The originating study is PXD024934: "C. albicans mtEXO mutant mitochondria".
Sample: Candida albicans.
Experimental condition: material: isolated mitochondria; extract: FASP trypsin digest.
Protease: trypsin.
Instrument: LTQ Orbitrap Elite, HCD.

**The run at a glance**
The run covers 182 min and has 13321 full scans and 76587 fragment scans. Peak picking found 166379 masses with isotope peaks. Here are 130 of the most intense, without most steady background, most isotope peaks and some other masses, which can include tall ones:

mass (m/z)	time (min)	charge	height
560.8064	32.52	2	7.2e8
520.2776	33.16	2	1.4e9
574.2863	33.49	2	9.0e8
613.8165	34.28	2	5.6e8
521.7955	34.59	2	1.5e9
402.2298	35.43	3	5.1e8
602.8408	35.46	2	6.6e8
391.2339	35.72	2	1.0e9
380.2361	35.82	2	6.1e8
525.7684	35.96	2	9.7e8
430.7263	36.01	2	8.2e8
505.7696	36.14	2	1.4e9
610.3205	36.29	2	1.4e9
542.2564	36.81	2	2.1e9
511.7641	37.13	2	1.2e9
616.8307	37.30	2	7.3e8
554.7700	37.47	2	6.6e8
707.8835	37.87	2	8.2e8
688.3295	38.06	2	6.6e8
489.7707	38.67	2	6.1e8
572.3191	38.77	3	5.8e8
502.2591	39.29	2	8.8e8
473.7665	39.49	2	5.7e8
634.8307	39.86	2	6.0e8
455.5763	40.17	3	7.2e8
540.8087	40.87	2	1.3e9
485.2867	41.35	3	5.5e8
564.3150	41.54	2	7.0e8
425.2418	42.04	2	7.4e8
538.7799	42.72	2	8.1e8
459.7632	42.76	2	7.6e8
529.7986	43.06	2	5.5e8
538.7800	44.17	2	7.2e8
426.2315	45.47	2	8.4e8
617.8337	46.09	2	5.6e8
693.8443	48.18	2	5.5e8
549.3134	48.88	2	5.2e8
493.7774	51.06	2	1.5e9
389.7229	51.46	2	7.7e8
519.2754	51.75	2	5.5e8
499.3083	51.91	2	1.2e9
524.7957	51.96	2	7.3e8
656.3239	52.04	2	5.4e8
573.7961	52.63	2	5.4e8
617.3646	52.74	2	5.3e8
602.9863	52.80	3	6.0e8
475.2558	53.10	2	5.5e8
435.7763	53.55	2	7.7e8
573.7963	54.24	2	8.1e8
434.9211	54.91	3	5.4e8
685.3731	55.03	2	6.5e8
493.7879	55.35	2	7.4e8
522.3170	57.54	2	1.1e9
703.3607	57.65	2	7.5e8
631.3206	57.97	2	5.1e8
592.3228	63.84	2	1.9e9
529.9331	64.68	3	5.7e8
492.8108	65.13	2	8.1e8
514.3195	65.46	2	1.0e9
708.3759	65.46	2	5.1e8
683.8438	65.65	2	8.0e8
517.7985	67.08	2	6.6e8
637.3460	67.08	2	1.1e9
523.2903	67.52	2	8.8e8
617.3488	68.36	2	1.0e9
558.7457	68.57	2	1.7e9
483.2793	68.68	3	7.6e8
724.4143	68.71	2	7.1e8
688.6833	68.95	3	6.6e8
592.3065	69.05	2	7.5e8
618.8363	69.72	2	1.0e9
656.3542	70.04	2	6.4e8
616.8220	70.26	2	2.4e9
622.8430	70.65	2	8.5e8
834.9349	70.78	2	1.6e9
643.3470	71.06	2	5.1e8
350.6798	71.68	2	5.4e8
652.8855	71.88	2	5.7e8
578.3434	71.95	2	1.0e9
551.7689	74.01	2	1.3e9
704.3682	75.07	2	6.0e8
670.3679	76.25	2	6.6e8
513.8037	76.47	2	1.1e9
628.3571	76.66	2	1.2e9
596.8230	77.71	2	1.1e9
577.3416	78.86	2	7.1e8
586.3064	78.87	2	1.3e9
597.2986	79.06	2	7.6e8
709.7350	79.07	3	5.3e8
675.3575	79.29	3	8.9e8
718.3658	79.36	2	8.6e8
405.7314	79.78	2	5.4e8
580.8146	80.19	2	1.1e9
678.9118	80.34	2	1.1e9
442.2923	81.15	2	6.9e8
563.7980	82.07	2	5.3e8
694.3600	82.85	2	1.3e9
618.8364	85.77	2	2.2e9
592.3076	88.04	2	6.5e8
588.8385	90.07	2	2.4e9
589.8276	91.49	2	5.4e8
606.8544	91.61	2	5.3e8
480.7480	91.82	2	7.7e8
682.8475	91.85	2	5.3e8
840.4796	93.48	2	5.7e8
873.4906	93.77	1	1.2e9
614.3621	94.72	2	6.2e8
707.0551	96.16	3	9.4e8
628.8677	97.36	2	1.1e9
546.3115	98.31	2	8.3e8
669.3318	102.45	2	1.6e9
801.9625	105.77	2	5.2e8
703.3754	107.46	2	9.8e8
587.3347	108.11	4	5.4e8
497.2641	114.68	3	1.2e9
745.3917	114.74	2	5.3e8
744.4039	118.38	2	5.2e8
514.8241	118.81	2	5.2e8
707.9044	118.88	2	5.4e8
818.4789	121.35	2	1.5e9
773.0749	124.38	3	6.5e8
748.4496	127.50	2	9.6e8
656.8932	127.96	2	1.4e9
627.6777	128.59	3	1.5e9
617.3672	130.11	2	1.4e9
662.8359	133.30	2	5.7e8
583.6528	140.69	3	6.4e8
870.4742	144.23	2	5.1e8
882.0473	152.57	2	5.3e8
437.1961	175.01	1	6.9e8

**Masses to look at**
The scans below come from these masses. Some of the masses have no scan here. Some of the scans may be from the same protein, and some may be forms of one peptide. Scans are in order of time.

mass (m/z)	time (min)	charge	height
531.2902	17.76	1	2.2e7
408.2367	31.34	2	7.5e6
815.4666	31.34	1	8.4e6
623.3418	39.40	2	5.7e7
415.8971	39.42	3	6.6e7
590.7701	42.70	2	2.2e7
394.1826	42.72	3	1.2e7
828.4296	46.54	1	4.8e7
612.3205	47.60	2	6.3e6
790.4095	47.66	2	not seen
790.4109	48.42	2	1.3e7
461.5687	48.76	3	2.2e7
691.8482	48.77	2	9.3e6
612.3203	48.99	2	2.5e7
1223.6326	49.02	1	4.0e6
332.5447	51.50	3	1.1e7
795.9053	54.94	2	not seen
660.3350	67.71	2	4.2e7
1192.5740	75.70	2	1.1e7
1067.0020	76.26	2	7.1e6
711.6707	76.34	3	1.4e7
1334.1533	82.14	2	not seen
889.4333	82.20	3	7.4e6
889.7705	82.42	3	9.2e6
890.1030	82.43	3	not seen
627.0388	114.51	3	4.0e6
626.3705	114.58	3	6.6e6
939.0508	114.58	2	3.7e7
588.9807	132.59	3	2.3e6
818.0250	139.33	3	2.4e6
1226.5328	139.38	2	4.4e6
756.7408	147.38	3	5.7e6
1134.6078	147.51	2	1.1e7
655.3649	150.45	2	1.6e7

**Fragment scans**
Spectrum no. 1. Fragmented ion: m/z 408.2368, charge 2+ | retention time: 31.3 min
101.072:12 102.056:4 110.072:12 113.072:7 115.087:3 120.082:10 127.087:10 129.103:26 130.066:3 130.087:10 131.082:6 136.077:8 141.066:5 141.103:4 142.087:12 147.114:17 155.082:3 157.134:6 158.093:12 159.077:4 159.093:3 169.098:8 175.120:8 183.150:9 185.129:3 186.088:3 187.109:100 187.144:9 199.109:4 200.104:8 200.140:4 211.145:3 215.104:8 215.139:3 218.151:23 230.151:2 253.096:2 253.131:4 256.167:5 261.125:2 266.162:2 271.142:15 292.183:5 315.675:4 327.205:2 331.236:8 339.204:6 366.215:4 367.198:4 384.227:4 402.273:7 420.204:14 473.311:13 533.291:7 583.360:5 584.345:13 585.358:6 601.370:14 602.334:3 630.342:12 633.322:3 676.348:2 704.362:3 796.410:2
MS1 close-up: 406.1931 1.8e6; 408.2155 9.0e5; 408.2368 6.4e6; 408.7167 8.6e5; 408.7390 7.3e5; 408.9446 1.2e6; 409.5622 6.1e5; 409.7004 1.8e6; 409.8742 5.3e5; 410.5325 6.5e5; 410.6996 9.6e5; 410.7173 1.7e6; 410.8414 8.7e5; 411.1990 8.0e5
Proposed peptide: DVQAAIAK - 0.99
From: NADPH--cytochrome P450 reductase (NCP1, A0A1D8PLR7)
Ion assignments: a(2)+ (187.109), y(1)-H2O+ (129.103), y(2)+ (218.151), y(1)+ (147.114), int(QAA) (271.142), y(6)+ (601.370), y(6)-NH3+ (584.345), y(5)+ (473.311), imm(Q) (101.072), y(1)-NH3+ (130.087), y(3)+ (331.236), b(2)+ (215.104), y(4)+ (402.273), int(AAI) (256.167), y(2)-H2O+ (200.140), int(QAAI) (384.227), int(AAIA) (327.205)

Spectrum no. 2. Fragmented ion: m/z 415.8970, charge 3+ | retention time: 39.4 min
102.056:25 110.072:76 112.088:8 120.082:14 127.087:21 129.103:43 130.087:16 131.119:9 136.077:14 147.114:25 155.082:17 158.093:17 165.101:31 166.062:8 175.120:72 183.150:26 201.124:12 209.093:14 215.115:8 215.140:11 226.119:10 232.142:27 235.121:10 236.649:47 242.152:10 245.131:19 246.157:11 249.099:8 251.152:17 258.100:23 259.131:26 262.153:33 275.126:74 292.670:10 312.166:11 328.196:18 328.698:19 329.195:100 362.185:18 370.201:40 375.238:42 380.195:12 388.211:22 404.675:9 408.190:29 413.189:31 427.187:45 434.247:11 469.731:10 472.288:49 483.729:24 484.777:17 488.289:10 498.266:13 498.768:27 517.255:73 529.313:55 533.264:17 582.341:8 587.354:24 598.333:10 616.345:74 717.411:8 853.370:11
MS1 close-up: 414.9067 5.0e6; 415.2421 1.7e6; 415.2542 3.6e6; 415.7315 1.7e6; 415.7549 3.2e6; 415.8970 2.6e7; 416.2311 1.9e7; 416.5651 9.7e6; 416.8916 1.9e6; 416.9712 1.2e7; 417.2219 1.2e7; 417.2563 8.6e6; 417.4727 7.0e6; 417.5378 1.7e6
Proposed peptide: HHLEISGPISR - 0.99
From: NADPH--cytochrome P450 reductase (NCP1, A0A1D8PLR7)
Ion assignments: imm(H) (110.072), y(6)+ (616.345), b(2)+ (275.126), b(4)+ (517.255), y(1)+ (175.120), y(5)+ (529.313), y(4)+ (472.288), y(4)++ (236.649), y(3)+ (375.238), b(3)-H2O+ (370.201), y(2)+ (262.153), b(4)++ (259.131), imm(E) (102.056), b(3)+ (388.211), int(GP-CO) (127.087), int(HLE-H2O) (362.185), y(1)-NH3+ (158.093), int(HL) (251.152), int(GP) (155.082), int(HLE) (380.195), int(IS) (201.124), y(6)-H2O+ (598.333), imm(R-NH3) (112.088)

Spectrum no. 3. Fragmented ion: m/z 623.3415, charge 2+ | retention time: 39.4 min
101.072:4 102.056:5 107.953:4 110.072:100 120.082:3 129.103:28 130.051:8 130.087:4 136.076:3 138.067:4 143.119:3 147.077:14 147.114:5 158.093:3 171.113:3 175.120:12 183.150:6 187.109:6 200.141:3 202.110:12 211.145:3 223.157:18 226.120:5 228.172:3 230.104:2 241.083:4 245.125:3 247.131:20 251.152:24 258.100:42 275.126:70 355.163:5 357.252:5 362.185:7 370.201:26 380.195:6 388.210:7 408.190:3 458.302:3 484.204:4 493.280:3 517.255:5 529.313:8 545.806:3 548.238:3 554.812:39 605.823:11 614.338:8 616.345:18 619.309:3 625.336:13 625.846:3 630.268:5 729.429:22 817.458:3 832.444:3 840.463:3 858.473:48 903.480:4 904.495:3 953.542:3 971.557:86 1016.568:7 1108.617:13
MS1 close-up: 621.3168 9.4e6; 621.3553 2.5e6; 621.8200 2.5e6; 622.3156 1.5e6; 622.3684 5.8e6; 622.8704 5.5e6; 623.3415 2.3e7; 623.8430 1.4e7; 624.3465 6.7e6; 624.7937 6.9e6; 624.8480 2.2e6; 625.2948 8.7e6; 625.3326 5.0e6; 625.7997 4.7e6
The same neutral mass as scan 2, at another charge and at about the same time. The peaks in common include that scan's b(2)+, b(3)+, b(4)+, y(1)+, y(5)+ and y(6)+.
Proposed peptide: HHLEISGPISR - 0.99
From: NADPH--cytochrome P450 reductase (NCP1, A0A1D8PLR7)
Ion assignments: imm(H) (110.072), y(9)+ (971.557), b(2)+ (275.126), y(8)+ (858.473), y(10)++ (554.812), b(3)-H2O+ (370.201), int(HL) (251.152), y(7)+ (729.429), a(2)+ (247.131), int(HL-CO) (223.157), y(6)+ (616.345), y(10)+ (1108.617), y(1)+ (175.120), parent-H2O++ (614.338), y(5)+ (529.313), int(HLE-H2O) (362.185), b(3)+ (388.210), int(HLE) (380.195), int(PI-CO) (183.150), b(4)+ (517.255), imm(E) (102.056), y(8)-H2O+ (840.463), y(2)-NH3+ (245.125), int(PI) (211.145), y(10)-H2O++ (545.806), y(9)-H2O+ (953.542), y(1)-NH3+ (158.093), int(HLEI) (493.280)

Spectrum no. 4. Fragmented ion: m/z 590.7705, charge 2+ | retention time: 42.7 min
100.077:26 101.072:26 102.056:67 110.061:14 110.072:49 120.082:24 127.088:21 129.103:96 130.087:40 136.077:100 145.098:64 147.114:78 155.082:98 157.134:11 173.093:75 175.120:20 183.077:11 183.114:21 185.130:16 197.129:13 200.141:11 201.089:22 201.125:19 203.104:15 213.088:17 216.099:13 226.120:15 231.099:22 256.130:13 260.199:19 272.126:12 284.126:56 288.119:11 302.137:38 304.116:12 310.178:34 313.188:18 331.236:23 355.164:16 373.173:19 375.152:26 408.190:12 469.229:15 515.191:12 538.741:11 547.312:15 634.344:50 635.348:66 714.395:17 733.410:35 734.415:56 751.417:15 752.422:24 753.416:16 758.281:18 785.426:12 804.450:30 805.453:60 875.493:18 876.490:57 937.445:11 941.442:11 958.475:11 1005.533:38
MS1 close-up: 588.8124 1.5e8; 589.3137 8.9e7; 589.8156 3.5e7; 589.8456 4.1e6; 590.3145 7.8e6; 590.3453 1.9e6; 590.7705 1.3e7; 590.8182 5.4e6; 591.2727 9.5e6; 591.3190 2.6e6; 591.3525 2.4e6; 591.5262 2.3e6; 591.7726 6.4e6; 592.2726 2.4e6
Proposed peptide: NEHDDFLYK - 0.99
From: NADPH--cytochrome P450 reductase (NCP1, A0A1D8PLR7)
Ion assignments: imm(Y) (136.077), y(1)-H2O+ (129.103), y(1)+ (147.114), imm(E) (102.056), imm(H) (110.072), y(1)-NH3+ (130.087), y(2)+ (310.178), imm(F) (120.082), b(6)+ (758.281), y(7)++ (469.229), a(2)+ (216.099), y(7)+ (937.445)

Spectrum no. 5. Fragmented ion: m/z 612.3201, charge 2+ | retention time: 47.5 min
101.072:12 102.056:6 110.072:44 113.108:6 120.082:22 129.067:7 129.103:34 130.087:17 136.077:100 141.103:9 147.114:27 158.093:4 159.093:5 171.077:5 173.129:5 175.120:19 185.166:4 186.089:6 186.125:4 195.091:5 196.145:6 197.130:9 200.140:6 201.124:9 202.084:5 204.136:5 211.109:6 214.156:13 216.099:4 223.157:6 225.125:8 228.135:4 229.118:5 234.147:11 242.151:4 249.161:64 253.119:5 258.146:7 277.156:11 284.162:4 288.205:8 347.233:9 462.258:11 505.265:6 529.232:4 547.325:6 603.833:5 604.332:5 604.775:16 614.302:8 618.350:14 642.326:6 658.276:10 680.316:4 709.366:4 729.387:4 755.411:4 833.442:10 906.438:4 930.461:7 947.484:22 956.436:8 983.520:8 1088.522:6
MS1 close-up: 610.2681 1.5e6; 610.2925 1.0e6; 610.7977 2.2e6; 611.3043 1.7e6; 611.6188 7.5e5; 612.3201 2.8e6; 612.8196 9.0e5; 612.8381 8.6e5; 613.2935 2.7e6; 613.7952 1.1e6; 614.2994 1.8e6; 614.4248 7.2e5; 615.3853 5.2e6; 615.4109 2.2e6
Proposed peptide: YINSQGVDLSK - 0.99
From: NADPH--cytochrome P450 reductase (NCP1, A0A1D8PLR7)
Ion assignments: imm(Y) (136.077), a(2)+ (249.161), y(1)-H2O+ (129.103), y(1)+ (147.114), y(9)+ (947.484), y(1)-NH3+ (130.087), y(6)+ (618.350), imm(Q) (101.072), y(4)+ (462.258), y(2)+ (234.147), b(2)+ (277.156), y(8)+ (833.442), int(LS) (201.124), y(3)+ (347.233), y(9)-NH3+ (930.461), int(IN-CO) (200.140), int(QG) (186.089), int(DL) (229.118), int(LS-CO) (173.129), int(NS) (202.084), int(SQ) (216.099), int(IN) (228.135), y(7)-NH3+ (729.387), int(QG-CO) (158.093)

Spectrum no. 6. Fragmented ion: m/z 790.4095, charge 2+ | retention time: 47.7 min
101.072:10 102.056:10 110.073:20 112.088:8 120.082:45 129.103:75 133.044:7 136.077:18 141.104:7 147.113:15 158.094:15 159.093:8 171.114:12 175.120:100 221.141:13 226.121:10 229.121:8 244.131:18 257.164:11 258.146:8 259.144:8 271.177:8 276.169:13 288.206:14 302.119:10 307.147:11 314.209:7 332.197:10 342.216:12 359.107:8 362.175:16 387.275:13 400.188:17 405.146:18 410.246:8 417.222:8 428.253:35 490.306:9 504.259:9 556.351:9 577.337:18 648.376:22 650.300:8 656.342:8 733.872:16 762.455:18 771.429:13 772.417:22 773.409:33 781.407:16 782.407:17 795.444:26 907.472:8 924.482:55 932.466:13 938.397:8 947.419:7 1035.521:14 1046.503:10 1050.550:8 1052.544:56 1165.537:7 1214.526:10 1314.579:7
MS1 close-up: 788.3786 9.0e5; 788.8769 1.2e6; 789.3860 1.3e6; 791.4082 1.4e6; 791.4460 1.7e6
Proposed peptide: IGNDKQEFASTITR - 0.99
From: NADPH--cytochrome P450 reductase (NCP1, A0A1D8PLR7)
Ion assignments: y(1)+ (175.120), y(9)+ (1052.544), y(8)+ (924.482), imm(F) (120.082), y(7)+ (795.444), y(6)+ (648.376), y(5)+ (577.337), int(DK) (244.131), b(4)+ (400.188), parent-H2O++ (781.407), y(13)++ (733.872), y(1)-NH3+ (158.094), y(9)-NH3+ (1035.521), y(2)+ (276.169), b(8)+ (932.466), b(2)+ (171.114), a(3)+ (257.164), imm(E) (102.056), imm(Q) (101.072), y(4)+ (490.306), b(6)+ (656.342), y(2)-NH3+ (259.144), y(8)-NH3+ (907.472), imm(R-NH3) (112.088)

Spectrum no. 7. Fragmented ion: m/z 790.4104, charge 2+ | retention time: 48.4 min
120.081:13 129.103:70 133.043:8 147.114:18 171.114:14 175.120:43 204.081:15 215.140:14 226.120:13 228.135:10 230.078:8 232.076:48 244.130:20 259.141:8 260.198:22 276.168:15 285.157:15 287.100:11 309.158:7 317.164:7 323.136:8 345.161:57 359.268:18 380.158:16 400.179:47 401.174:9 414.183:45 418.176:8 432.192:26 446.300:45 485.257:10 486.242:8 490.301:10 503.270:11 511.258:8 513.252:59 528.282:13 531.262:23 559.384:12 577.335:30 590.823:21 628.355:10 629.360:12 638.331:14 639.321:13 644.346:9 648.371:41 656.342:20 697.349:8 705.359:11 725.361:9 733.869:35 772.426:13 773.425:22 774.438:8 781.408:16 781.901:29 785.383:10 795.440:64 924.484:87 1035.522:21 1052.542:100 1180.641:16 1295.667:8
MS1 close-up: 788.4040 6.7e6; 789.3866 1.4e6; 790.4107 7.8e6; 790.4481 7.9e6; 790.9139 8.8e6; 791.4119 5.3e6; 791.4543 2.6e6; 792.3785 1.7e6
Same precursor as scan 6. Recurring here: that scan's y(2)+, y(4)+, y(5)+, y(6)+, y(7)+, y(8)+, y(9)+ and y(13)++.
Proposed peptide: IGNDKQEFASTITR - 0.99
From: NADPH--cytochrome P450 reductase (NCP1, A0A1D8PLR7)
Ion assignments: y(9)+ (1052.542), y(8)+ (924.484), y(7)+ (795.440), y(1)+ (175.120), y(6)+ (648.371), y(13)++ (733.869), y(5)+ (577.335), parent-NH3++ (781.901), y(10)++ (590.823), y(9)-NH3+ (1035.522), b(6)+ (656.342), int(DK) (244.130), y(10)+ (1180.641), parent-H2O++ (781.408), y(2)+ (276.168), b(3)+ (285.157), b(2)+ (171.114), b(6)-H2O+ (638.331), int(TI) (215.140), imm(F) (120.081), b(5)+ (528.282), y(12)++ (705.359), int(GND) (287.100), b(7)+ (785.383), y(4)+ (490.301), y(13)-NH3++ (725.361), int(ND) (230.078), y(11)+ (1295.667), b(5)-NH3+ (511.258), y(2)-NH3+ (259.141)

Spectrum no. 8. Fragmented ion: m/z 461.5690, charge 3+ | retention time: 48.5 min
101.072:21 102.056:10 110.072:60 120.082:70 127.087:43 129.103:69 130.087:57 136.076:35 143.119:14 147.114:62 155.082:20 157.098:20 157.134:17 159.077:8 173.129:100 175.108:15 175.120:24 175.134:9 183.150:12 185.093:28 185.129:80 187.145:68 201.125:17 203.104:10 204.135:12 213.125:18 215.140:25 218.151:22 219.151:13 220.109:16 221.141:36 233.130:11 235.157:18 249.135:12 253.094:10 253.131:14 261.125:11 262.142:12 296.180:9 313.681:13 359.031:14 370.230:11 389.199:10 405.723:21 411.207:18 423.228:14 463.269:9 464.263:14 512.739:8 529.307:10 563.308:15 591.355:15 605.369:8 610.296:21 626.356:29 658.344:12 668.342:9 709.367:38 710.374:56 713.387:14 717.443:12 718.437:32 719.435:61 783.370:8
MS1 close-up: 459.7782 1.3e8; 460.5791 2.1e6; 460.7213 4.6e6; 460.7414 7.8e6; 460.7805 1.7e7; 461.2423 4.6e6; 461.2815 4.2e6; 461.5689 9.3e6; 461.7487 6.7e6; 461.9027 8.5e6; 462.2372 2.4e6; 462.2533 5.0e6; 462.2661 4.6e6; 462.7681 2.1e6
Proposed peptide: GPFDHTHPYLAK - 0.90
From: NADPH--cytochrome P450 reductase (NCP1, A0A1D8PLR7)
Ion assignments: imm(F) (120.082), y(1)-H2O+ (129.103), y(1)+ (147.114), imm(H) (110.072), y(1)-NH3+ (130.087), a(2)+ (127.087), imm(Y) (136.076), y(2)+ (218.151), b(2)+ (155.082), y(2)-NH3+ (201.125), y(5)+ (591.355), y(5)++ (296.180)

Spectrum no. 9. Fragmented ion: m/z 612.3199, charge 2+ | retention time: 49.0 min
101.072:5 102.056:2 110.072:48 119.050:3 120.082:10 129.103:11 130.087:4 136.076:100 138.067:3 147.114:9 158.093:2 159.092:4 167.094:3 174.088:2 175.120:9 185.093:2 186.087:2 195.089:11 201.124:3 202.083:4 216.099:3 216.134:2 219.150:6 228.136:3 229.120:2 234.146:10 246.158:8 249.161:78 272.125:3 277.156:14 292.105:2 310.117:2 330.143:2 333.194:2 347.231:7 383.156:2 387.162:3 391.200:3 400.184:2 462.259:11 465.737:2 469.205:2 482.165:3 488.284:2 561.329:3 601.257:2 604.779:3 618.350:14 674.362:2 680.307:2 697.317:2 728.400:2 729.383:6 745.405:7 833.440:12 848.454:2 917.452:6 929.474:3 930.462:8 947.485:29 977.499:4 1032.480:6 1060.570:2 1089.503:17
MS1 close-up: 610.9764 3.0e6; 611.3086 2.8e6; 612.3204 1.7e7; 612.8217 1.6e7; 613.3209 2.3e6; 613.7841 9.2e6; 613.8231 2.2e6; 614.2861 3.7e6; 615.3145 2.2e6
Same precursor as scan 5. Recurring here: scan 5's b(2)+, y(1)+, y(2)+, y(3)+, y(4)+, y(6)+, y(8)+ and y(9)+.
Proposed peptide: YINSQGVDLSK - 0.99
From: NADPH--cytochrome P450 reductase (NCP1, A0A1D8PLR7)
Ion assignments: imm(Y) (136.076), a(2)+ (249.161), y(9)+ (947.485), y(6)+ (618.350), b(2)+ (277.156), y(8)+ (833.440), y(4)+ (462.259), y(1)-H2O+ (129.103), y(2)+ (234.146), y(1)+ (147.114), y(9)-NH3+ (930.462), y(3)+ (347.231), y(7)-NH3+ (729.383), imm(Q) (101.072), y(1)-NH3+ (130.087), int(NS) (202.083), int(NSQG) (387.162), int(GVD) (272.125), b(3)+ (391.200), int(LS) (201.124), int(IN) (228.136), y(5)+ (561.329), y(9)-H2O+ (929.474), int(SQ) (216.099), y(10)+ (1060.570), int(NSQ) (330.143), y(7)-H2O+ (728.400), y(2)-H2O+ (216.134), int(QG-CO) (158.093), int(QGVD) (400.184), int(NS-CO) (174.088), int(QG) (186.087), int(DL) (229.120), y(9)-NH3++ (465.737)

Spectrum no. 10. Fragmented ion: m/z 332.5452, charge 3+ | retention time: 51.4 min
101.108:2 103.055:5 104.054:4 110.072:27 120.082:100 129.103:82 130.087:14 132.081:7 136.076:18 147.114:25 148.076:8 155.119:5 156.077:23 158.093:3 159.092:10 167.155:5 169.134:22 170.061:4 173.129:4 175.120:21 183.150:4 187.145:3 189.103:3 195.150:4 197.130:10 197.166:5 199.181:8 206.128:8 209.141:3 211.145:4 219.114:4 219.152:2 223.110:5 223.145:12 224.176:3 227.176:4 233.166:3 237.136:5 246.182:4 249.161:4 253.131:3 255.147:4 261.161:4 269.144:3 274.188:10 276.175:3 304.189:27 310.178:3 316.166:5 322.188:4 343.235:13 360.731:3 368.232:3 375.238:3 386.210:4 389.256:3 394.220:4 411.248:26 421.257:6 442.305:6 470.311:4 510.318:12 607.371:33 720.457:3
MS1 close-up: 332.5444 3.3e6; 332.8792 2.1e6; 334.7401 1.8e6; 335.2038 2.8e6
Proposed peptide: FKLPVHVR - 0.99
From: NADPH--cytochrome P450 reductase (NCP1, A0A1D8PLR7)
Ion assignments: imm(F) (120.082), y(5)+ (607.371), y(5)++ (304.189), imm(H) (110.072), y(3)+ (411.248), int(PV-CO) (169.134), y(1)+ (175.120), y(4)+ (510.318), y(2)+ (274.188), int(PV) (197.130), y(3)++ (206.128), int(VH) (237.136), int(LP-CO) (183.150), int(LP) (211.145), y(3)-NH3+ (394.220), b(3)+ (389.256), y(1)-NH3+ (158.093), y(6)++ (360.731), int(VH-CO) (209.141), y(6)+ (720.457), b(2)+ (276.175), imm(K) (101.108)

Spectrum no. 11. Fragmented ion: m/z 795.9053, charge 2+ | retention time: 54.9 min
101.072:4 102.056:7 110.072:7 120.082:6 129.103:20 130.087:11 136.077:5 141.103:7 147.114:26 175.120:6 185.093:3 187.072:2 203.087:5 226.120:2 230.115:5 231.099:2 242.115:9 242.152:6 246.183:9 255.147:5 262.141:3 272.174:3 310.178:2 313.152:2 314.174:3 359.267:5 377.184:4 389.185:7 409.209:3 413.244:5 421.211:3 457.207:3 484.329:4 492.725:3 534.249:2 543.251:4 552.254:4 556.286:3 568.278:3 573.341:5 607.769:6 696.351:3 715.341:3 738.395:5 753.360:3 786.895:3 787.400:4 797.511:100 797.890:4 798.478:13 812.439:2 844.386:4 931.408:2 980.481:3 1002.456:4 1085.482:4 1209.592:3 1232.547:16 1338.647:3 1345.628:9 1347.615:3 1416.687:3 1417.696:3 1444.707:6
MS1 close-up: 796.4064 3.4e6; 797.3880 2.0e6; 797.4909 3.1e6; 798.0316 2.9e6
Proposed peptide: DRDISQESATELVK - 0.99
From: NADPH--cytochrome P450 reductase (NCP1, A0A1D8PLR7)
Ion assignments: y(1)+ (147.114), y(1)-H2O+ (129.103), b(11)+ (1232.547), y(1)-NH3+ (130.087), y(2)+ (246.183), b(12)+ (1345.628), imm(E) (102.056), b(11)-H2O++ (607.769), b(13)+ (1444.707), y(13)++ (738.395), y(3)+ (359.267), b(7)+ (844.386), b(9)+ (1002.456), b(10)-H2O++ (543.251), parent-NH3++ (787.400), b(10)-H2O+ (1085.482), b(10)++ (552.254), imm(Q) (101.072), parent-H2O++ (786.895), b(9)-H2O++ (492.725), b(8)-H2O++ (457.207), b(6)+ (715.341), b(8)+ (931.408)

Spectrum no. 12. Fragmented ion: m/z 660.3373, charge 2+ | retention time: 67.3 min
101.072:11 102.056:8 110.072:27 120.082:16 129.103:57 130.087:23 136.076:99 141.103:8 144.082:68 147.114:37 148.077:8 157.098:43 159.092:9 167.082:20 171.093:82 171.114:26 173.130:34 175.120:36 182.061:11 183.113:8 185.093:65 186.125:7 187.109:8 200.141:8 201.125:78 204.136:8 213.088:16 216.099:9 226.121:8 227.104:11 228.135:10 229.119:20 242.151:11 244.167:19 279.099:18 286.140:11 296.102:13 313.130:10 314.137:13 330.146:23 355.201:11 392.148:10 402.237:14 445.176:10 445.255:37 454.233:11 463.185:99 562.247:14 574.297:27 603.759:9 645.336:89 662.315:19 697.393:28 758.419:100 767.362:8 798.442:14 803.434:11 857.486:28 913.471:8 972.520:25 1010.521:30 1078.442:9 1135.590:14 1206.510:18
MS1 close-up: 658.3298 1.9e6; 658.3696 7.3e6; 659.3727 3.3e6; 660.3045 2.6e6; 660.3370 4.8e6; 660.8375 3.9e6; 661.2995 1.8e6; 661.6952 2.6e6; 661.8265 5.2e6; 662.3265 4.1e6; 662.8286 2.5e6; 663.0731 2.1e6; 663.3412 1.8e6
Proposed peptide: DISQESATELVK - 0.60
From: NADPH--cytochrome P450 reductase (NCP1, A0A1D8PLR7), if the peptide is right
Ion assignments: a(2)+ (201.125), y(1)-H2O+ (129.103), y(1)+ (147.114), y(1)-NH3+ (130.087), b(2)+ (229.119), imm(Q) (101.072), imm(E) (102.056)

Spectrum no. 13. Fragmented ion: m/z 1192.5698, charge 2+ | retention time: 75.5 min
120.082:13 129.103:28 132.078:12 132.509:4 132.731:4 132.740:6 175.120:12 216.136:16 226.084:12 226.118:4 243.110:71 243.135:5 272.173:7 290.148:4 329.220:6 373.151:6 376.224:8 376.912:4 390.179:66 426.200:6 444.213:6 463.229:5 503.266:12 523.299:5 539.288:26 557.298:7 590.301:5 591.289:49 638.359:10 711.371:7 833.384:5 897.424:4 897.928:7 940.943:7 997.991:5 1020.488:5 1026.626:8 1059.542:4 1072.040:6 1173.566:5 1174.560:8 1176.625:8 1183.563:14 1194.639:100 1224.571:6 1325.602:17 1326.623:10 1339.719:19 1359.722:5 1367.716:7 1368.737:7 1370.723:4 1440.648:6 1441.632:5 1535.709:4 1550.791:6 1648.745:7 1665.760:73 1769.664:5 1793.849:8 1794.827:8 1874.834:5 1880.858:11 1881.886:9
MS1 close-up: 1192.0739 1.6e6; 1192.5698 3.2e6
Proposed peptide: NQFLSKPQDTGFLSNDGAGGSSR picked at isotope +1 - 0.99
From: NADPH--cytochrome P450 reductase (NCP1, A0A1D8PLR7)
Ion assignments: y(17)+ (1665.760), b(2)+ (243.110), b(3)+ (390.179), y(7)+ (591.289), int(SK) (216.136), parent-NH3++ (1183.563), imm(F) (120.082), y(1)+ (175.120), b(2)-NH3+ (226.084), b(4)+ (503.266), y(18)+ (1793.849), y(19)++ (940.943), y(18)++ isotope (897.928), y(17)-NH3+ (1648.745), b(3)-NH3+ (373.151), y(13)+ (1224.571), int(LSK) (329.220), y(15)+ (1440.648), b(5)+ (590.301), y(11)+ (1020.488), y(5)+ (463.229), y(17)++ (833.384), y(18)++ (897.424)

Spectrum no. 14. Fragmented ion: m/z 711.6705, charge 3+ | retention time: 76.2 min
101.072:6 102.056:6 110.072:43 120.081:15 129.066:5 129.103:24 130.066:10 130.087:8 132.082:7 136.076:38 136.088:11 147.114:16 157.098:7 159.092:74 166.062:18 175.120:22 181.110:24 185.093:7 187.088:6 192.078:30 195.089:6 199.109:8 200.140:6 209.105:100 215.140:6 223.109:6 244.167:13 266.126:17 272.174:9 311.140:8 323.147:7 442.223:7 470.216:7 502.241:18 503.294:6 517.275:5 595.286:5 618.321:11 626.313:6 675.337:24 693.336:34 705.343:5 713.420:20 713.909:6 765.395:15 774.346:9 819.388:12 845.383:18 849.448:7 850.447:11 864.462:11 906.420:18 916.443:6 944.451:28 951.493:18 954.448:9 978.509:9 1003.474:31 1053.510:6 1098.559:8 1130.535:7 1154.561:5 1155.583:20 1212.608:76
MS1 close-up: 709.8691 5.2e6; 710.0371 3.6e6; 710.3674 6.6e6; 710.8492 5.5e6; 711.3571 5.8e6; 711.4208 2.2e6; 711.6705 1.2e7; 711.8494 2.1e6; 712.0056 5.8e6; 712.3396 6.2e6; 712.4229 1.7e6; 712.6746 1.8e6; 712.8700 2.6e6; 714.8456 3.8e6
Proposed peptide: YSTGDHLAVWPSNSDENIK - 0.99
From: NADPH--cytochrome P450 reductase (NCP1, A0A1D8PLR7)
Ion assignments: imm(W) (159.092), imm(H) (110.072), imm(Y) (136.076), y(9)+ (1003.474), b(9)+ (944.451), y(1)-H2O+ (129.103), b(8)+ (845.383), y(8)+ (906.420), y(9)++ (502.241), y(1)+ (147.114), y(7)+ (819.388), b(7)+ (774.346), y(1)-NH3+ (130.087), b(10)+ (1130.535), imm(E) (102.056), a(2)+ (223.109), y(6)+ (705.343), y(10)++ (595.286)

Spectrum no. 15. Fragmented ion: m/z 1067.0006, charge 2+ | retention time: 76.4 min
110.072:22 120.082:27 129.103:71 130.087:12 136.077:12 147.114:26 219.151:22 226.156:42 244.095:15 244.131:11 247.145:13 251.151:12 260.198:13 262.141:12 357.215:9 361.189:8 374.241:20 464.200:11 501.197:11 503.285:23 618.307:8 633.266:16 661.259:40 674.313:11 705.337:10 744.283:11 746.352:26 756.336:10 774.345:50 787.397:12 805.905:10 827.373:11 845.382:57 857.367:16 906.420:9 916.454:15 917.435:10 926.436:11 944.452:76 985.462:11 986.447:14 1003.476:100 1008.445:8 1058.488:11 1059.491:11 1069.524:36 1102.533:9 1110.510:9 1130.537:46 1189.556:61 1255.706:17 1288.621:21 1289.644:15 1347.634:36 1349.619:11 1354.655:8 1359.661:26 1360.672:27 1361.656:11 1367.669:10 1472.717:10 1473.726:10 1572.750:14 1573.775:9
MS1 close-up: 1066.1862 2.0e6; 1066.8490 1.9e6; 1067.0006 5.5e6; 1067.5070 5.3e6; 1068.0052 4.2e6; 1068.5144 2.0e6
Same neutral mass as scan 14, in a different charge state and at about the same time. Shared peaks include that scan's b(7)+, b(8)+, b(9)+, b(10)+, y(1)+, y(6)+, y(8)+ and y(9)+.
Proposed peptide: YSTGDHLAVWPSNSDENIK - 0.99
From: NADPH--cytochrome P450 reductase (NCP1, A0A1D8PLR7)
Ion assignments: y(9)+ (1003.476), b(9)+ (944.452), y(1)-H2O+ (129.103), y(10)+ (1189.556), b(8)+ (845.382), b(7)+ (774.345), b(10)+ (1130.537), b(6)+ (661.259), y(12)+ isotope (1360.672), y(1)+ (147.114), y(12)+ (1359.661), a(7)+ (746.352), y(4)+ (503.285), imm(H) (110.072), y(11)+ (1288.621), y(3)+ (374.241), a(6)+ (633.266), int(EN) (244.095), a(9)+ (916.454), y(9)-NH3+ (986.447), y(2)+ (260.198), int(HL) (251.151), imm(Y) (136.077), y(1)-NH3+ (130.087), y(18)++ (985.462), parent-NH3++ (1058.488), int(PSNSD) (501.197), b(9)-H2O+ (926.436), b(8)-H2O+ (827.373), b(7)-H2O+ (756.336), y(6)+ (705.337), y(3)-NH3+ (357.215), a(10)+ (1102.533), y(8)+ (906.420), y(5)+ (618.307)
Further peaks fit a co-eluting peptide: VFNETDKEFLSNAEPKPIEEEASKSDDK (3+), giving b(2)+ (247.145), y(2)+ (262.141), b(3)+ (361.189), y(4)+ (464.200), b(9)+ (1110.510), y(12)+ (1347.634)

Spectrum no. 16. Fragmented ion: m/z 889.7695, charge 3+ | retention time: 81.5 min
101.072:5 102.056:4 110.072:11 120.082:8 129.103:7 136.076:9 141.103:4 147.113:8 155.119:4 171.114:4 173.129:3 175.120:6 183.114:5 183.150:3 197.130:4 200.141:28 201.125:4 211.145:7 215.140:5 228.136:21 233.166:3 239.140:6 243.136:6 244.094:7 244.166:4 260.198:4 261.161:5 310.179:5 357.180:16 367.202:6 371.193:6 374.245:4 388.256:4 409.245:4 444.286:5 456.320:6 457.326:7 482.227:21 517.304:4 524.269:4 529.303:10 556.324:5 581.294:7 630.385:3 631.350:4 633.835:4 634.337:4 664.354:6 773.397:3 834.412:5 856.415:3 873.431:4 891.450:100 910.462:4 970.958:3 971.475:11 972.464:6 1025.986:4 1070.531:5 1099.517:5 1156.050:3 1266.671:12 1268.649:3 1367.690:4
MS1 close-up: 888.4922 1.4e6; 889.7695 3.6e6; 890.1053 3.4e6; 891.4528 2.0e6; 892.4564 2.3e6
Proposed peptide: NIEIEQNN[+0.9840]TNETPVVHYDLNGPR - 0.40 or NIEIEQN[+0.9840]NTNETPVVHYDLNGPR - 0.35 or NIEIEQNNTN[+0.9840]ETPVVHYDLNGPR - 0.15
From: NADPH--cytochrome P450 reductase (NCP1, A0A1D8PLR7)
Ion assignments (best match): a(2)+ (200.141), b(2)+ (228.136), b(3)+ (357.180), y(11)+ (1266.671), imm(H) (110.072), y(8)+ (971.475), imm(Y) (136.076), b(5)-H2O+ (581.294), int(IEQ) (371.193), y(1)+ (175.120), y(5)+ (556.324), y(9)+ (1070.531), imm(Q) (101.072), y(7)+ (834.412), y(19)++ (1099.517), y(11)++ isotope (634.337), imm(E) (102.056), y(18)-H2O++ (1025.986), y(11)++ (633.835), y(12)+ (1367.690), y(15)++ (856.415), y(17)++ (970.958), y(20)++ (1156.050)

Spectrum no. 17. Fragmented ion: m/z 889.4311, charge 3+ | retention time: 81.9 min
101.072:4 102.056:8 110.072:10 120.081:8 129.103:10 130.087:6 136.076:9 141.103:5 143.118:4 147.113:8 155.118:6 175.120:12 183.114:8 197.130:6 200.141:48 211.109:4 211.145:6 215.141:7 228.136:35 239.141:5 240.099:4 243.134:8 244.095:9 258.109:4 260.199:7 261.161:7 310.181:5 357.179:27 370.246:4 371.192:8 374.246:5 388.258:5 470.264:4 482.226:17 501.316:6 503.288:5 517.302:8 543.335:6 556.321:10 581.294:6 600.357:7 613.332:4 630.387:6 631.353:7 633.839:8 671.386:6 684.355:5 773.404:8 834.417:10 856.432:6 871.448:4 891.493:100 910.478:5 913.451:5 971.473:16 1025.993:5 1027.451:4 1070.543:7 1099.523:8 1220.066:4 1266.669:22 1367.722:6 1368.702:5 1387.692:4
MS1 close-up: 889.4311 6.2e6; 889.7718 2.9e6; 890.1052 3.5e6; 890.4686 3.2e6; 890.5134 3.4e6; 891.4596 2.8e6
Proposed peptide: NIEIEQNNTNETPVVHYDLNGPR - 0.90
From: NADPH--cytochrome P450 reductase (NCP1, A0A1D8PLR7)
Ion assignments: a(2)+ (200.141), b(2)+ (228.136), b(3)+ (357.179), y(11)+ (1266.669), y(8)+ (971.473), y(1)+ (175.120), imm(H) (110.072), y(5)+ (556.321), y(7)+ (834.417), imm(Y) (136.076), int(NE) (244.095), y(11)++ (633.839), int(IEQ) (371.192), imm(E) (102.056), int(IE) (243.134), y(9)+ (1070.543), int(IE-CO) (215.141), b(5)-H2O+ (581.294), y(15)++ (856.432), y(12)+ (1367.722), int(PV) (197.130), y(12)++ (684.355), y(18)-NH3++ (1025.993), y(16)++ (913.451), b(2)-NH3+ (211.109), int(EQ-H2O) (240.099), b(4)+ (470.264), imm(Q) (101.072), int(EQ) (258.109)

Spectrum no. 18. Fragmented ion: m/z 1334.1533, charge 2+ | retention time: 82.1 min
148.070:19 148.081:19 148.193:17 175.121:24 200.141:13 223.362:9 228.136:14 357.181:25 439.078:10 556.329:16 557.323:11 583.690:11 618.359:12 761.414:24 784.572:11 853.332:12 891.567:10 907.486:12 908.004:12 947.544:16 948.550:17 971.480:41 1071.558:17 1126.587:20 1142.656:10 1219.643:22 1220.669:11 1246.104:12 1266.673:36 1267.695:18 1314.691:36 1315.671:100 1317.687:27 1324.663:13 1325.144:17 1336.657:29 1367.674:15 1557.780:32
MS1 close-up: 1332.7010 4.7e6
Proposed peptide: NIEIEQNNTNETPVVHYDLNGPR picked at isotope +1 - 0.85
From: NADPH--cytochrome P450 reductase (NCP1, A0A1D8PLR7)
Ion assignments: y(8)+ (971.480), y(11)+ (1266.673), b(3)+ (357.181), y(1)+ (175.121), parent-NH3++ (1325.144), y(5)+ (556.329), b(2)+ (228.136), parent-H2O++ (1324.663), a(2)+ (200.141)

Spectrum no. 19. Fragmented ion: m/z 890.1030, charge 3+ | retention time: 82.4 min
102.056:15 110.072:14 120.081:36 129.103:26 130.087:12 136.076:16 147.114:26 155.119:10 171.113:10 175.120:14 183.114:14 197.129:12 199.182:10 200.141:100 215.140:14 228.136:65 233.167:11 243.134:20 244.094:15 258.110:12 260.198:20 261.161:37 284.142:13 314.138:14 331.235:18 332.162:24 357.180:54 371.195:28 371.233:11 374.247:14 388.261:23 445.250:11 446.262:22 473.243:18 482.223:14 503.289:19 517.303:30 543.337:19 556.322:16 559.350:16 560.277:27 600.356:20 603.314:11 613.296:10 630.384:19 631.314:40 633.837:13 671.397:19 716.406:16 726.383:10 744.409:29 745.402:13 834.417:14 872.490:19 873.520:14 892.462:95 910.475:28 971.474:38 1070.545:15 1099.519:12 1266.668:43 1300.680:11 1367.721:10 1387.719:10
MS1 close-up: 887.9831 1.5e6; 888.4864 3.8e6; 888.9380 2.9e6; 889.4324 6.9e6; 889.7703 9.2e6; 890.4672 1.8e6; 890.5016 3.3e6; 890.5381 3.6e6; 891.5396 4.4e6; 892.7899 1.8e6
Proposed peptide: NIEIEQNN[+0.9840]TNETPVVHYDLNGPR picked at isotope +1 - 0.20 or NIEIEQN[+0.9840]NTNETPVVHYDLNGPR picked at isotope +1 - 0.20 or NIEIEQNNTN[+0.9840]ETPVVHYDLNGPR picked at isotope +1 - 0.20 or NIEIEQNNTNETPVVHYDLNGPR picked at isotope +2 - 0.20
From: NADPH--cytochrome P450 reductase (NCP1, A0A1D8PLR7)
Ion assignments (best match): a(2)+ (200.141), b(2)+ (228.136), b(3)+ (357.180), y(11)+ (1266.668), y(8)+ (971.474), int(IEQ) (371.195), imm(Y) (136.076), y(5)+ (556.322), y(9)+ (1070.545), imm(E) (102.056), y(7)+ (834.417), imm(H) (110.072), y(1)+ (175.120), y(11)++ (633.837), y(19)++ (1099.519), y(12)+ (1367.721)

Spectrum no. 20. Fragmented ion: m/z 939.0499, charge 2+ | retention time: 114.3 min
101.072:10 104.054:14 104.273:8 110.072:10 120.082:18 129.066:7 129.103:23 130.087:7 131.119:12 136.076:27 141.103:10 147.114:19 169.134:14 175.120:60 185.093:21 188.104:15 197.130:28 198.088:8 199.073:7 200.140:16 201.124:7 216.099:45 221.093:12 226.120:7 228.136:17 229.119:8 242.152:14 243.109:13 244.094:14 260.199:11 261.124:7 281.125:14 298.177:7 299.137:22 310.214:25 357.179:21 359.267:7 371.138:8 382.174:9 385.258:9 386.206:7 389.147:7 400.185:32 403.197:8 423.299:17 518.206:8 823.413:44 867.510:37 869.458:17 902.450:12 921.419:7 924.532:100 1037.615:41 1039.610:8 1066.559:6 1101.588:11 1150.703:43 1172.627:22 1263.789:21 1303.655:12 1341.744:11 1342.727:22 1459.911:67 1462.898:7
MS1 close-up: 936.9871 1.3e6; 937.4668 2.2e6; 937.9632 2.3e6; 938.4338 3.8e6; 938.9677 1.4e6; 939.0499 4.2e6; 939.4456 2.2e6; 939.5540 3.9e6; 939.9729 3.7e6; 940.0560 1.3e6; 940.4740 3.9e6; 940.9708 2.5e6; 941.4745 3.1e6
Proposed peptide: NTTTPVILIGPGTGVAPLR - 0.99
From: NADPH--cytochrome P450 reductase (NCP1, A0A1D8PLR7)
Ion assignments: y(10)+ (924.532), y(15)+ (1459.911), y(1)+ (175.120), b(2)+ (216.099), y(12)+ (1150.703), y(11)+ (1037.615), y(9)+ (867.510), b(4)-H2O+ (400.185), int(PV) (197.130), int(PVI) (310.214), b(3)-H2O+ (299.137), y(13)+ (1263.789), int(GVA) (228.136), int(PVIL) (423.299), a(2)+ (188.104), int(PV-CO) (169.134), y(3)+ (385.258), b(2)-H2O+ (198.088), b(2)-NH3+ (199.073), int(TPV) (298.177)

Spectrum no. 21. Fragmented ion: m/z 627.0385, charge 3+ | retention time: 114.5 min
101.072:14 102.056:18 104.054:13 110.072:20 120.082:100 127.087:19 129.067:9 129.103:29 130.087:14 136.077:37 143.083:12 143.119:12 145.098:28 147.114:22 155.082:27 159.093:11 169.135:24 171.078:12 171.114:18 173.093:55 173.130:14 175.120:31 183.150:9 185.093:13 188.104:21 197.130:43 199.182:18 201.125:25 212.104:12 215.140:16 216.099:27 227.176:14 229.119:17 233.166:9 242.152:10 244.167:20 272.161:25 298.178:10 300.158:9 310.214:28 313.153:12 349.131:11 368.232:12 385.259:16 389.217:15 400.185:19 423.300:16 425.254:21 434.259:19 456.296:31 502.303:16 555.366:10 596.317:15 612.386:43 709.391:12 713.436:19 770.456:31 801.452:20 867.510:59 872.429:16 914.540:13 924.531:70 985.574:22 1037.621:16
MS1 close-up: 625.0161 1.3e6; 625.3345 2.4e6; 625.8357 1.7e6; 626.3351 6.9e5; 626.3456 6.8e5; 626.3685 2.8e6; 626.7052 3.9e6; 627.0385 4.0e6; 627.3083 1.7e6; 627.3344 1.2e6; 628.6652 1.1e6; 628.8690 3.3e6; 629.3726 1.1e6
Proposed peptide: NTTTPVILIGPGTGVAPLR picked at isotope +2 - 0.99
From: NADPH--cytochrome P450 reductase (NCP1, A0A1D8PLR7)
Ion assignments: y(10)+ (924.531), y(9)+ (867.510), y(6)+ (612.386), y(8)+ (770.456), y(1)+ (175.120), y(4)+ (456.296), int(PVI) (310.214), b(2)+ (216.099), y(9)-H2O++ (425.254), a(2)+ (188.104), y(9)++ (434.259), b(4)-H2O+ (400.185), y(7)+ (713.436), y(11)+ (1037.621), y(3)+ (385.259), int(PVIL) (423.300), int(GPG) (212.104), b(7)-H2O+ (709.391), int(GPGT) (313.153), y(3)-NH3+ (368.232), int(TPV) (298.178), y(5)+ (555.366), int(TTP) (300.158)

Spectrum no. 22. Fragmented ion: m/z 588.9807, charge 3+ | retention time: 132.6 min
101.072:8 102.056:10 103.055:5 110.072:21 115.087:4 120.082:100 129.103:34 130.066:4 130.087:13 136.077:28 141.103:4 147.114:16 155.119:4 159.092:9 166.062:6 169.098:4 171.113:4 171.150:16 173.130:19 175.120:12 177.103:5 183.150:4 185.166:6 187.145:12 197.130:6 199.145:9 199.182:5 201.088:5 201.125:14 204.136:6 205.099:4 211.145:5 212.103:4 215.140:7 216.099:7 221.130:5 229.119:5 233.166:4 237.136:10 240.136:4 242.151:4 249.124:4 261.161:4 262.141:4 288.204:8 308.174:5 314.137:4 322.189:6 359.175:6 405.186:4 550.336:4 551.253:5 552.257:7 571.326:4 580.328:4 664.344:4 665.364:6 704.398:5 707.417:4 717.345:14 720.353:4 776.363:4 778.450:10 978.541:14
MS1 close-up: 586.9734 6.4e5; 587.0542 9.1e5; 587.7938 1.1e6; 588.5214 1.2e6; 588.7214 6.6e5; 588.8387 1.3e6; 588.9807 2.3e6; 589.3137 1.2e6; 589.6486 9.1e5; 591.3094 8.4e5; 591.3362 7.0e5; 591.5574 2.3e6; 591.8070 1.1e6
Proposed peptide: QLFLSIAGFAPNEETK - 0.60
From: NADPH--cytochrome P450 reductase (NCP1, A0A1D8PLR7), if the peptide is right
Ion assignments: imm(F) (120.082), y(1)-H2O+ (129.103), y(1)+ (147.114), y(6)+ (717.345), y(1)-NH3+ (130.087), imm(E) (102.056), a(1)+ (101.072), y(6)++ (359.175), b(2)+ (242.151), b(5)-H2O+ (571.326)

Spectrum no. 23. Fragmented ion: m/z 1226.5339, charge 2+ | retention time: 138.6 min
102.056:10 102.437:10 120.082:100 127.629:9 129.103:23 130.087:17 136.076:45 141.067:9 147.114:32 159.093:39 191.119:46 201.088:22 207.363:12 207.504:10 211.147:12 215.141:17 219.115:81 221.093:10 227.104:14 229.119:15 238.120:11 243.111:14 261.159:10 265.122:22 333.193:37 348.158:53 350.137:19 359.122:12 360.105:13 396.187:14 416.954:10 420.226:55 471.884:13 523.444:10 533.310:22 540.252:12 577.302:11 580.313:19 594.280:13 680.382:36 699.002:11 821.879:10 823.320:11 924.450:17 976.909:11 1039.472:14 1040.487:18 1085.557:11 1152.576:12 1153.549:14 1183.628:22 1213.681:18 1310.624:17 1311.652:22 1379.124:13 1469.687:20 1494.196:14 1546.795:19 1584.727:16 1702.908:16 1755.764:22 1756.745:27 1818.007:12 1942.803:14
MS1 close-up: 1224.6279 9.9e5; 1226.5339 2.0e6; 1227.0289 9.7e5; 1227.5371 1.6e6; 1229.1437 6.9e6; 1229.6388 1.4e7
Proposed peptide: FAEYGEGDDGTGTLDEDFLSWK - 0.99
From: NADPH--cytochrome P450 reductase (NCP1, A0A1D8PLR7)
Ion assignments: imm(F) (120.082), b(2)+ (219.115), y(3)+ (420.226), b(3)+ (348.158), a(2)+ (191.119), imm(Y) (136.076), imm(W) (159.093), y(2)+ (333.193), y(5)+ (680.382), y(1)+ (147.114), y(1)-H2O+ (129.103), y(16)+ (1755.764), int(AE) (201.088), y(4)+ (533.310), int(EYG) (350.137), y(1)-NH3+ (130.087), y(11)+ (1310.624), y(7)+ (924.450), int(TL) (215.141), int(LD) (229.119), y(8)+ (1039.472), int(DED) (360.105), y(9)+ (1152.576), int(GEGD) (359.122), imm(E) (102.056), int(YG) (221.093), int(FL) (261.159)

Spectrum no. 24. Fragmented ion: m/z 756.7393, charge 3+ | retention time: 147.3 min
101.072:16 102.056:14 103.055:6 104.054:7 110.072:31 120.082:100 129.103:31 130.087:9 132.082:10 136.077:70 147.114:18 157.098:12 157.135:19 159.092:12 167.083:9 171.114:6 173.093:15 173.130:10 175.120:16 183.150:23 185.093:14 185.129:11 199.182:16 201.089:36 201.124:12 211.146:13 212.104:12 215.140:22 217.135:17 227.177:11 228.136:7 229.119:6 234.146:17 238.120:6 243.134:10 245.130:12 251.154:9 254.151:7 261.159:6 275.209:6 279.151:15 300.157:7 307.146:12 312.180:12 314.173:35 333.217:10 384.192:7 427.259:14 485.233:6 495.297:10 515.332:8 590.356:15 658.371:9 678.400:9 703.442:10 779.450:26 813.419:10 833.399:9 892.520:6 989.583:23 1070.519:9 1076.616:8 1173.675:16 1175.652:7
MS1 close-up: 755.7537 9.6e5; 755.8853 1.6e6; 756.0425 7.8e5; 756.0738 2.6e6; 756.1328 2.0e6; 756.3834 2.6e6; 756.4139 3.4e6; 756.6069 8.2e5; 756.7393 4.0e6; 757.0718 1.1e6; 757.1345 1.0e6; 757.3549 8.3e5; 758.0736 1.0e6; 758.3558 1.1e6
Proposed peptide: ALDSTYSIPFPSPITYGAVIR - 0.99
From: NADPH--cytochrome P450 reductase (NCP1, A0A1D8PLR7)
Ion assignments: imm(F) (120.082), imm(Y) (136.077), y(7)+ (779.450), y(9)+ (989.583), a(2)+ (157.135), y(1)+ (175.120), y(11)+ (1173.675), b(2)+ (185.129), y(9)++ (495.297), y(6)+ (678.400), y(5)+ (515.332), y(10)+ (1076.616), b(3)+ (300.157), int(GAV) (228.136)

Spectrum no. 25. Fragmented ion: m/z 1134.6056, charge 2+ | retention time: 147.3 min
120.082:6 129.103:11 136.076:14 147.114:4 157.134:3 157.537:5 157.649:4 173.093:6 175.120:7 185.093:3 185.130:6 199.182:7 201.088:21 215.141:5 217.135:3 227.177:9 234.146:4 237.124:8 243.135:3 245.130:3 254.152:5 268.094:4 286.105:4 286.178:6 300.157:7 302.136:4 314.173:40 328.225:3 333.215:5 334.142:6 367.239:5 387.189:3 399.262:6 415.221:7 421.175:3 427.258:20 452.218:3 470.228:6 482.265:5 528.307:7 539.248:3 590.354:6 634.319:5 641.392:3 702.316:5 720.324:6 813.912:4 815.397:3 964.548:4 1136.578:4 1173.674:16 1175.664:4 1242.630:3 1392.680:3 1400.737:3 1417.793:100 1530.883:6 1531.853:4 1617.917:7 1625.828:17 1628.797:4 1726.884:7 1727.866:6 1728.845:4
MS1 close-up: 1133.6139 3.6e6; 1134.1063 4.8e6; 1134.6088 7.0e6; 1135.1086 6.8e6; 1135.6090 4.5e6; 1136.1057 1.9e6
Same neutral mass as scan 24, in a different charge state and at about the same time. Shared peaks include that scan's b(2)+, b(3)+, y(1)+ and y(11)+.
Proposed peptide: ALDSTYSIPFPSPITYGAVIR - 0.90
From: NADPH--cytochrome P450 reductase (NCP1, A0A1D8PLR7)
Ion assignments: y(13)+ (1417.793), y(11)+ (1173.674), imm(Y) (136.076), b(3)+ (300.157), y(1)+ (175.120), y(15)+ (1617.917), imm(F) (120.082), y(14)+ (1530.883), b(2)+ (185.130), b(7)-H2O+ (720.324), b(5)-H2O+ (470.228), a(2)+ (157.134), b(4)+ (387.189)
Further peaks fit a co-eluting peptide: AEIIITPSAQYDNFISAVVSK (2+), giving y(1)+ (147.114), b(2)+ (201.088), y(2)+ (234.146), b(3)+ (314.173), y(3)+ (333.215), b(4)+ (427.258), y(6)+ (590.354), b(6)+ (641.392), y(9)+ (964.548), y(15)+ (1625.828), y(16)+ (1726.884)

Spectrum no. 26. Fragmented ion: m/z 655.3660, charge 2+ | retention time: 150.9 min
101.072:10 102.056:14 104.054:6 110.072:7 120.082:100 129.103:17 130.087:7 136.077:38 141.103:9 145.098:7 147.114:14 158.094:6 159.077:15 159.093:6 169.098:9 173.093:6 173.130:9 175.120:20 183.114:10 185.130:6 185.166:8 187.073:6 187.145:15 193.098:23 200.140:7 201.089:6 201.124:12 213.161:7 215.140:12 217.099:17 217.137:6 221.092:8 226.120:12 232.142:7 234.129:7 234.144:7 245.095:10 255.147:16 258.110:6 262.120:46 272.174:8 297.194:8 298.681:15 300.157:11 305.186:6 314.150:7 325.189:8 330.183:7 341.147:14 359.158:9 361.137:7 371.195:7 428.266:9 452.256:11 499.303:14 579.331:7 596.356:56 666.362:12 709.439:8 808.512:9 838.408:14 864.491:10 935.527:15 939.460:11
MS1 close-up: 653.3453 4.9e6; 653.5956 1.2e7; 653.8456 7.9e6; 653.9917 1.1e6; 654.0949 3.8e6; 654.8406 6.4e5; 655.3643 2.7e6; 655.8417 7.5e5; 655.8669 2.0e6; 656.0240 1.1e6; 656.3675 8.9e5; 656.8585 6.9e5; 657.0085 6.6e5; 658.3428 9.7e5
Proposed peptide: FNIADALLFASK - 0.99
From: NADPH--cytochrome P450 reductase (NCP1, A0A1D8PLR7)
Ion assignments: imm(F) (120.082), b(2)+ (262.120), y(1)-H2O+ (129.103), y(9)+ (935.527), y(1)+ (147.114), y(4)+ (452.256), int(IAD) (300.157), b(2)-NH3+ (245.095), y(8)+ (864.491), y(2)+ (234.144), y(1)-NH3+ (130.087), a(2)+ (234.129), int(IADA) (371.195), int(ADA) (258.110), y(3)+ (305.186)

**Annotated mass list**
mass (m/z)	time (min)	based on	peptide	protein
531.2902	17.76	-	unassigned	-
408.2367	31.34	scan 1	DVQAAIAK	NCP1
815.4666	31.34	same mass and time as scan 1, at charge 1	DVQAAIAK	NCP1
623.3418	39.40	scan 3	HHLEISGPISR	NCP1
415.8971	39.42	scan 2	HHLEISGPISR	NCP1
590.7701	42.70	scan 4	NEHDDFLYK	NCP1
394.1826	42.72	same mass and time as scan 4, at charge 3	NEHDDFLYK	NCP1
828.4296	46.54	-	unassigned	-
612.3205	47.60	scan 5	YINSQGVDLSK	NCP1
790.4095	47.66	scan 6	IGNDKQEFASTITR	NCP1
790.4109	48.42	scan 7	IGNDKQEFASTITR	NCP1
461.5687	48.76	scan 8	GPFDHTHPYLAK	NCP1
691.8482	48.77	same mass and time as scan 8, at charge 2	GPFDHTHPYLAK	NCP1
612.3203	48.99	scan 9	YINSQGVDLSK	NCP1
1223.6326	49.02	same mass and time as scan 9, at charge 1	YINSQGVDLSK	NCP1
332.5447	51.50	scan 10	FKLPVHVR	NCP1
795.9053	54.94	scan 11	DRDISQESATELVK	NCP1
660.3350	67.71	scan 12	DISQESATELVK (uncertain)	NCP1, if the peptide is right
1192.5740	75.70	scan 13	NQFLSKPQDTGFLSNDGAGGSSR picked at isotope +1	NCP1
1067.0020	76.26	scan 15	YSTGDHLAVWPSNSDENIK	NCP1
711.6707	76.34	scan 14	YSTGDHLAVWPSNSDENIK	NCP1
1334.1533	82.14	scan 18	NIEIEQNNTNETPVVHYDLNGPR picked at isotope +1	NCP1
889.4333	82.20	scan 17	NIEIEQNNTNETPVVHYDLNGPR	NCP1
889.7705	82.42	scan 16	NIEIEQNN[+0.9840]TNETPVVHYDLNGPR (site uncertain)	NCP1
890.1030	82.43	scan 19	NIEIEQNN[+0.9840]TNETPVVHYDLNGPR picked at isotope +1 (uncertain)	NCP1
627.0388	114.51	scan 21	NTTTPVILIGPGTGVAPLR picked at isotope +2	NCP1
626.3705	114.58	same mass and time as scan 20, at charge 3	NTTTPVILIGPGTGVAPLR	NCP1
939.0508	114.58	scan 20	NTTTPVILIGPGTGVAPLR	NCP1
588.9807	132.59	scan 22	QLFLSIAGFAPNEETK (uncertain)	NCP1, if the peptide is right
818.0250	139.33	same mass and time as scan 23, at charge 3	FAEYGEGDDGTGTLDEDFLSWK	NCP1
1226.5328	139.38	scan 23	FAEYGEGDDGTGTLDEDFLSWK	NCP1
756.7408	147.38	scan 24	ALDSTYSIPFPSPITYGAVIR	NCP1
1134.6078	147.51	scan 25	ALDSTYSIPFPSPITYGAVIR	NCP1
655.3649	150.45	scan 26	FNIADALLFASK	NCP1

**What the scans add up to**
- Scans 1, 2, 3, 4, 5, 6, 7, 8, 9, 10, 11, 13, 14, 15, 16, 17, 18, 19, 20, 21, 23, 24, 25 and 26: 15 peptides of NADPH--cytochrome P450 reductase (NCP1, A0A1D8PLR7). These scans cover residues 25-47, 179-200, 248-270, 299-317, 337-368, 390-403, 406-417, 481-503, 509-516, 525-543, 570-578, 642-649 and 654-667 of its 680 residues. Scans 12 and 22 may belong here too.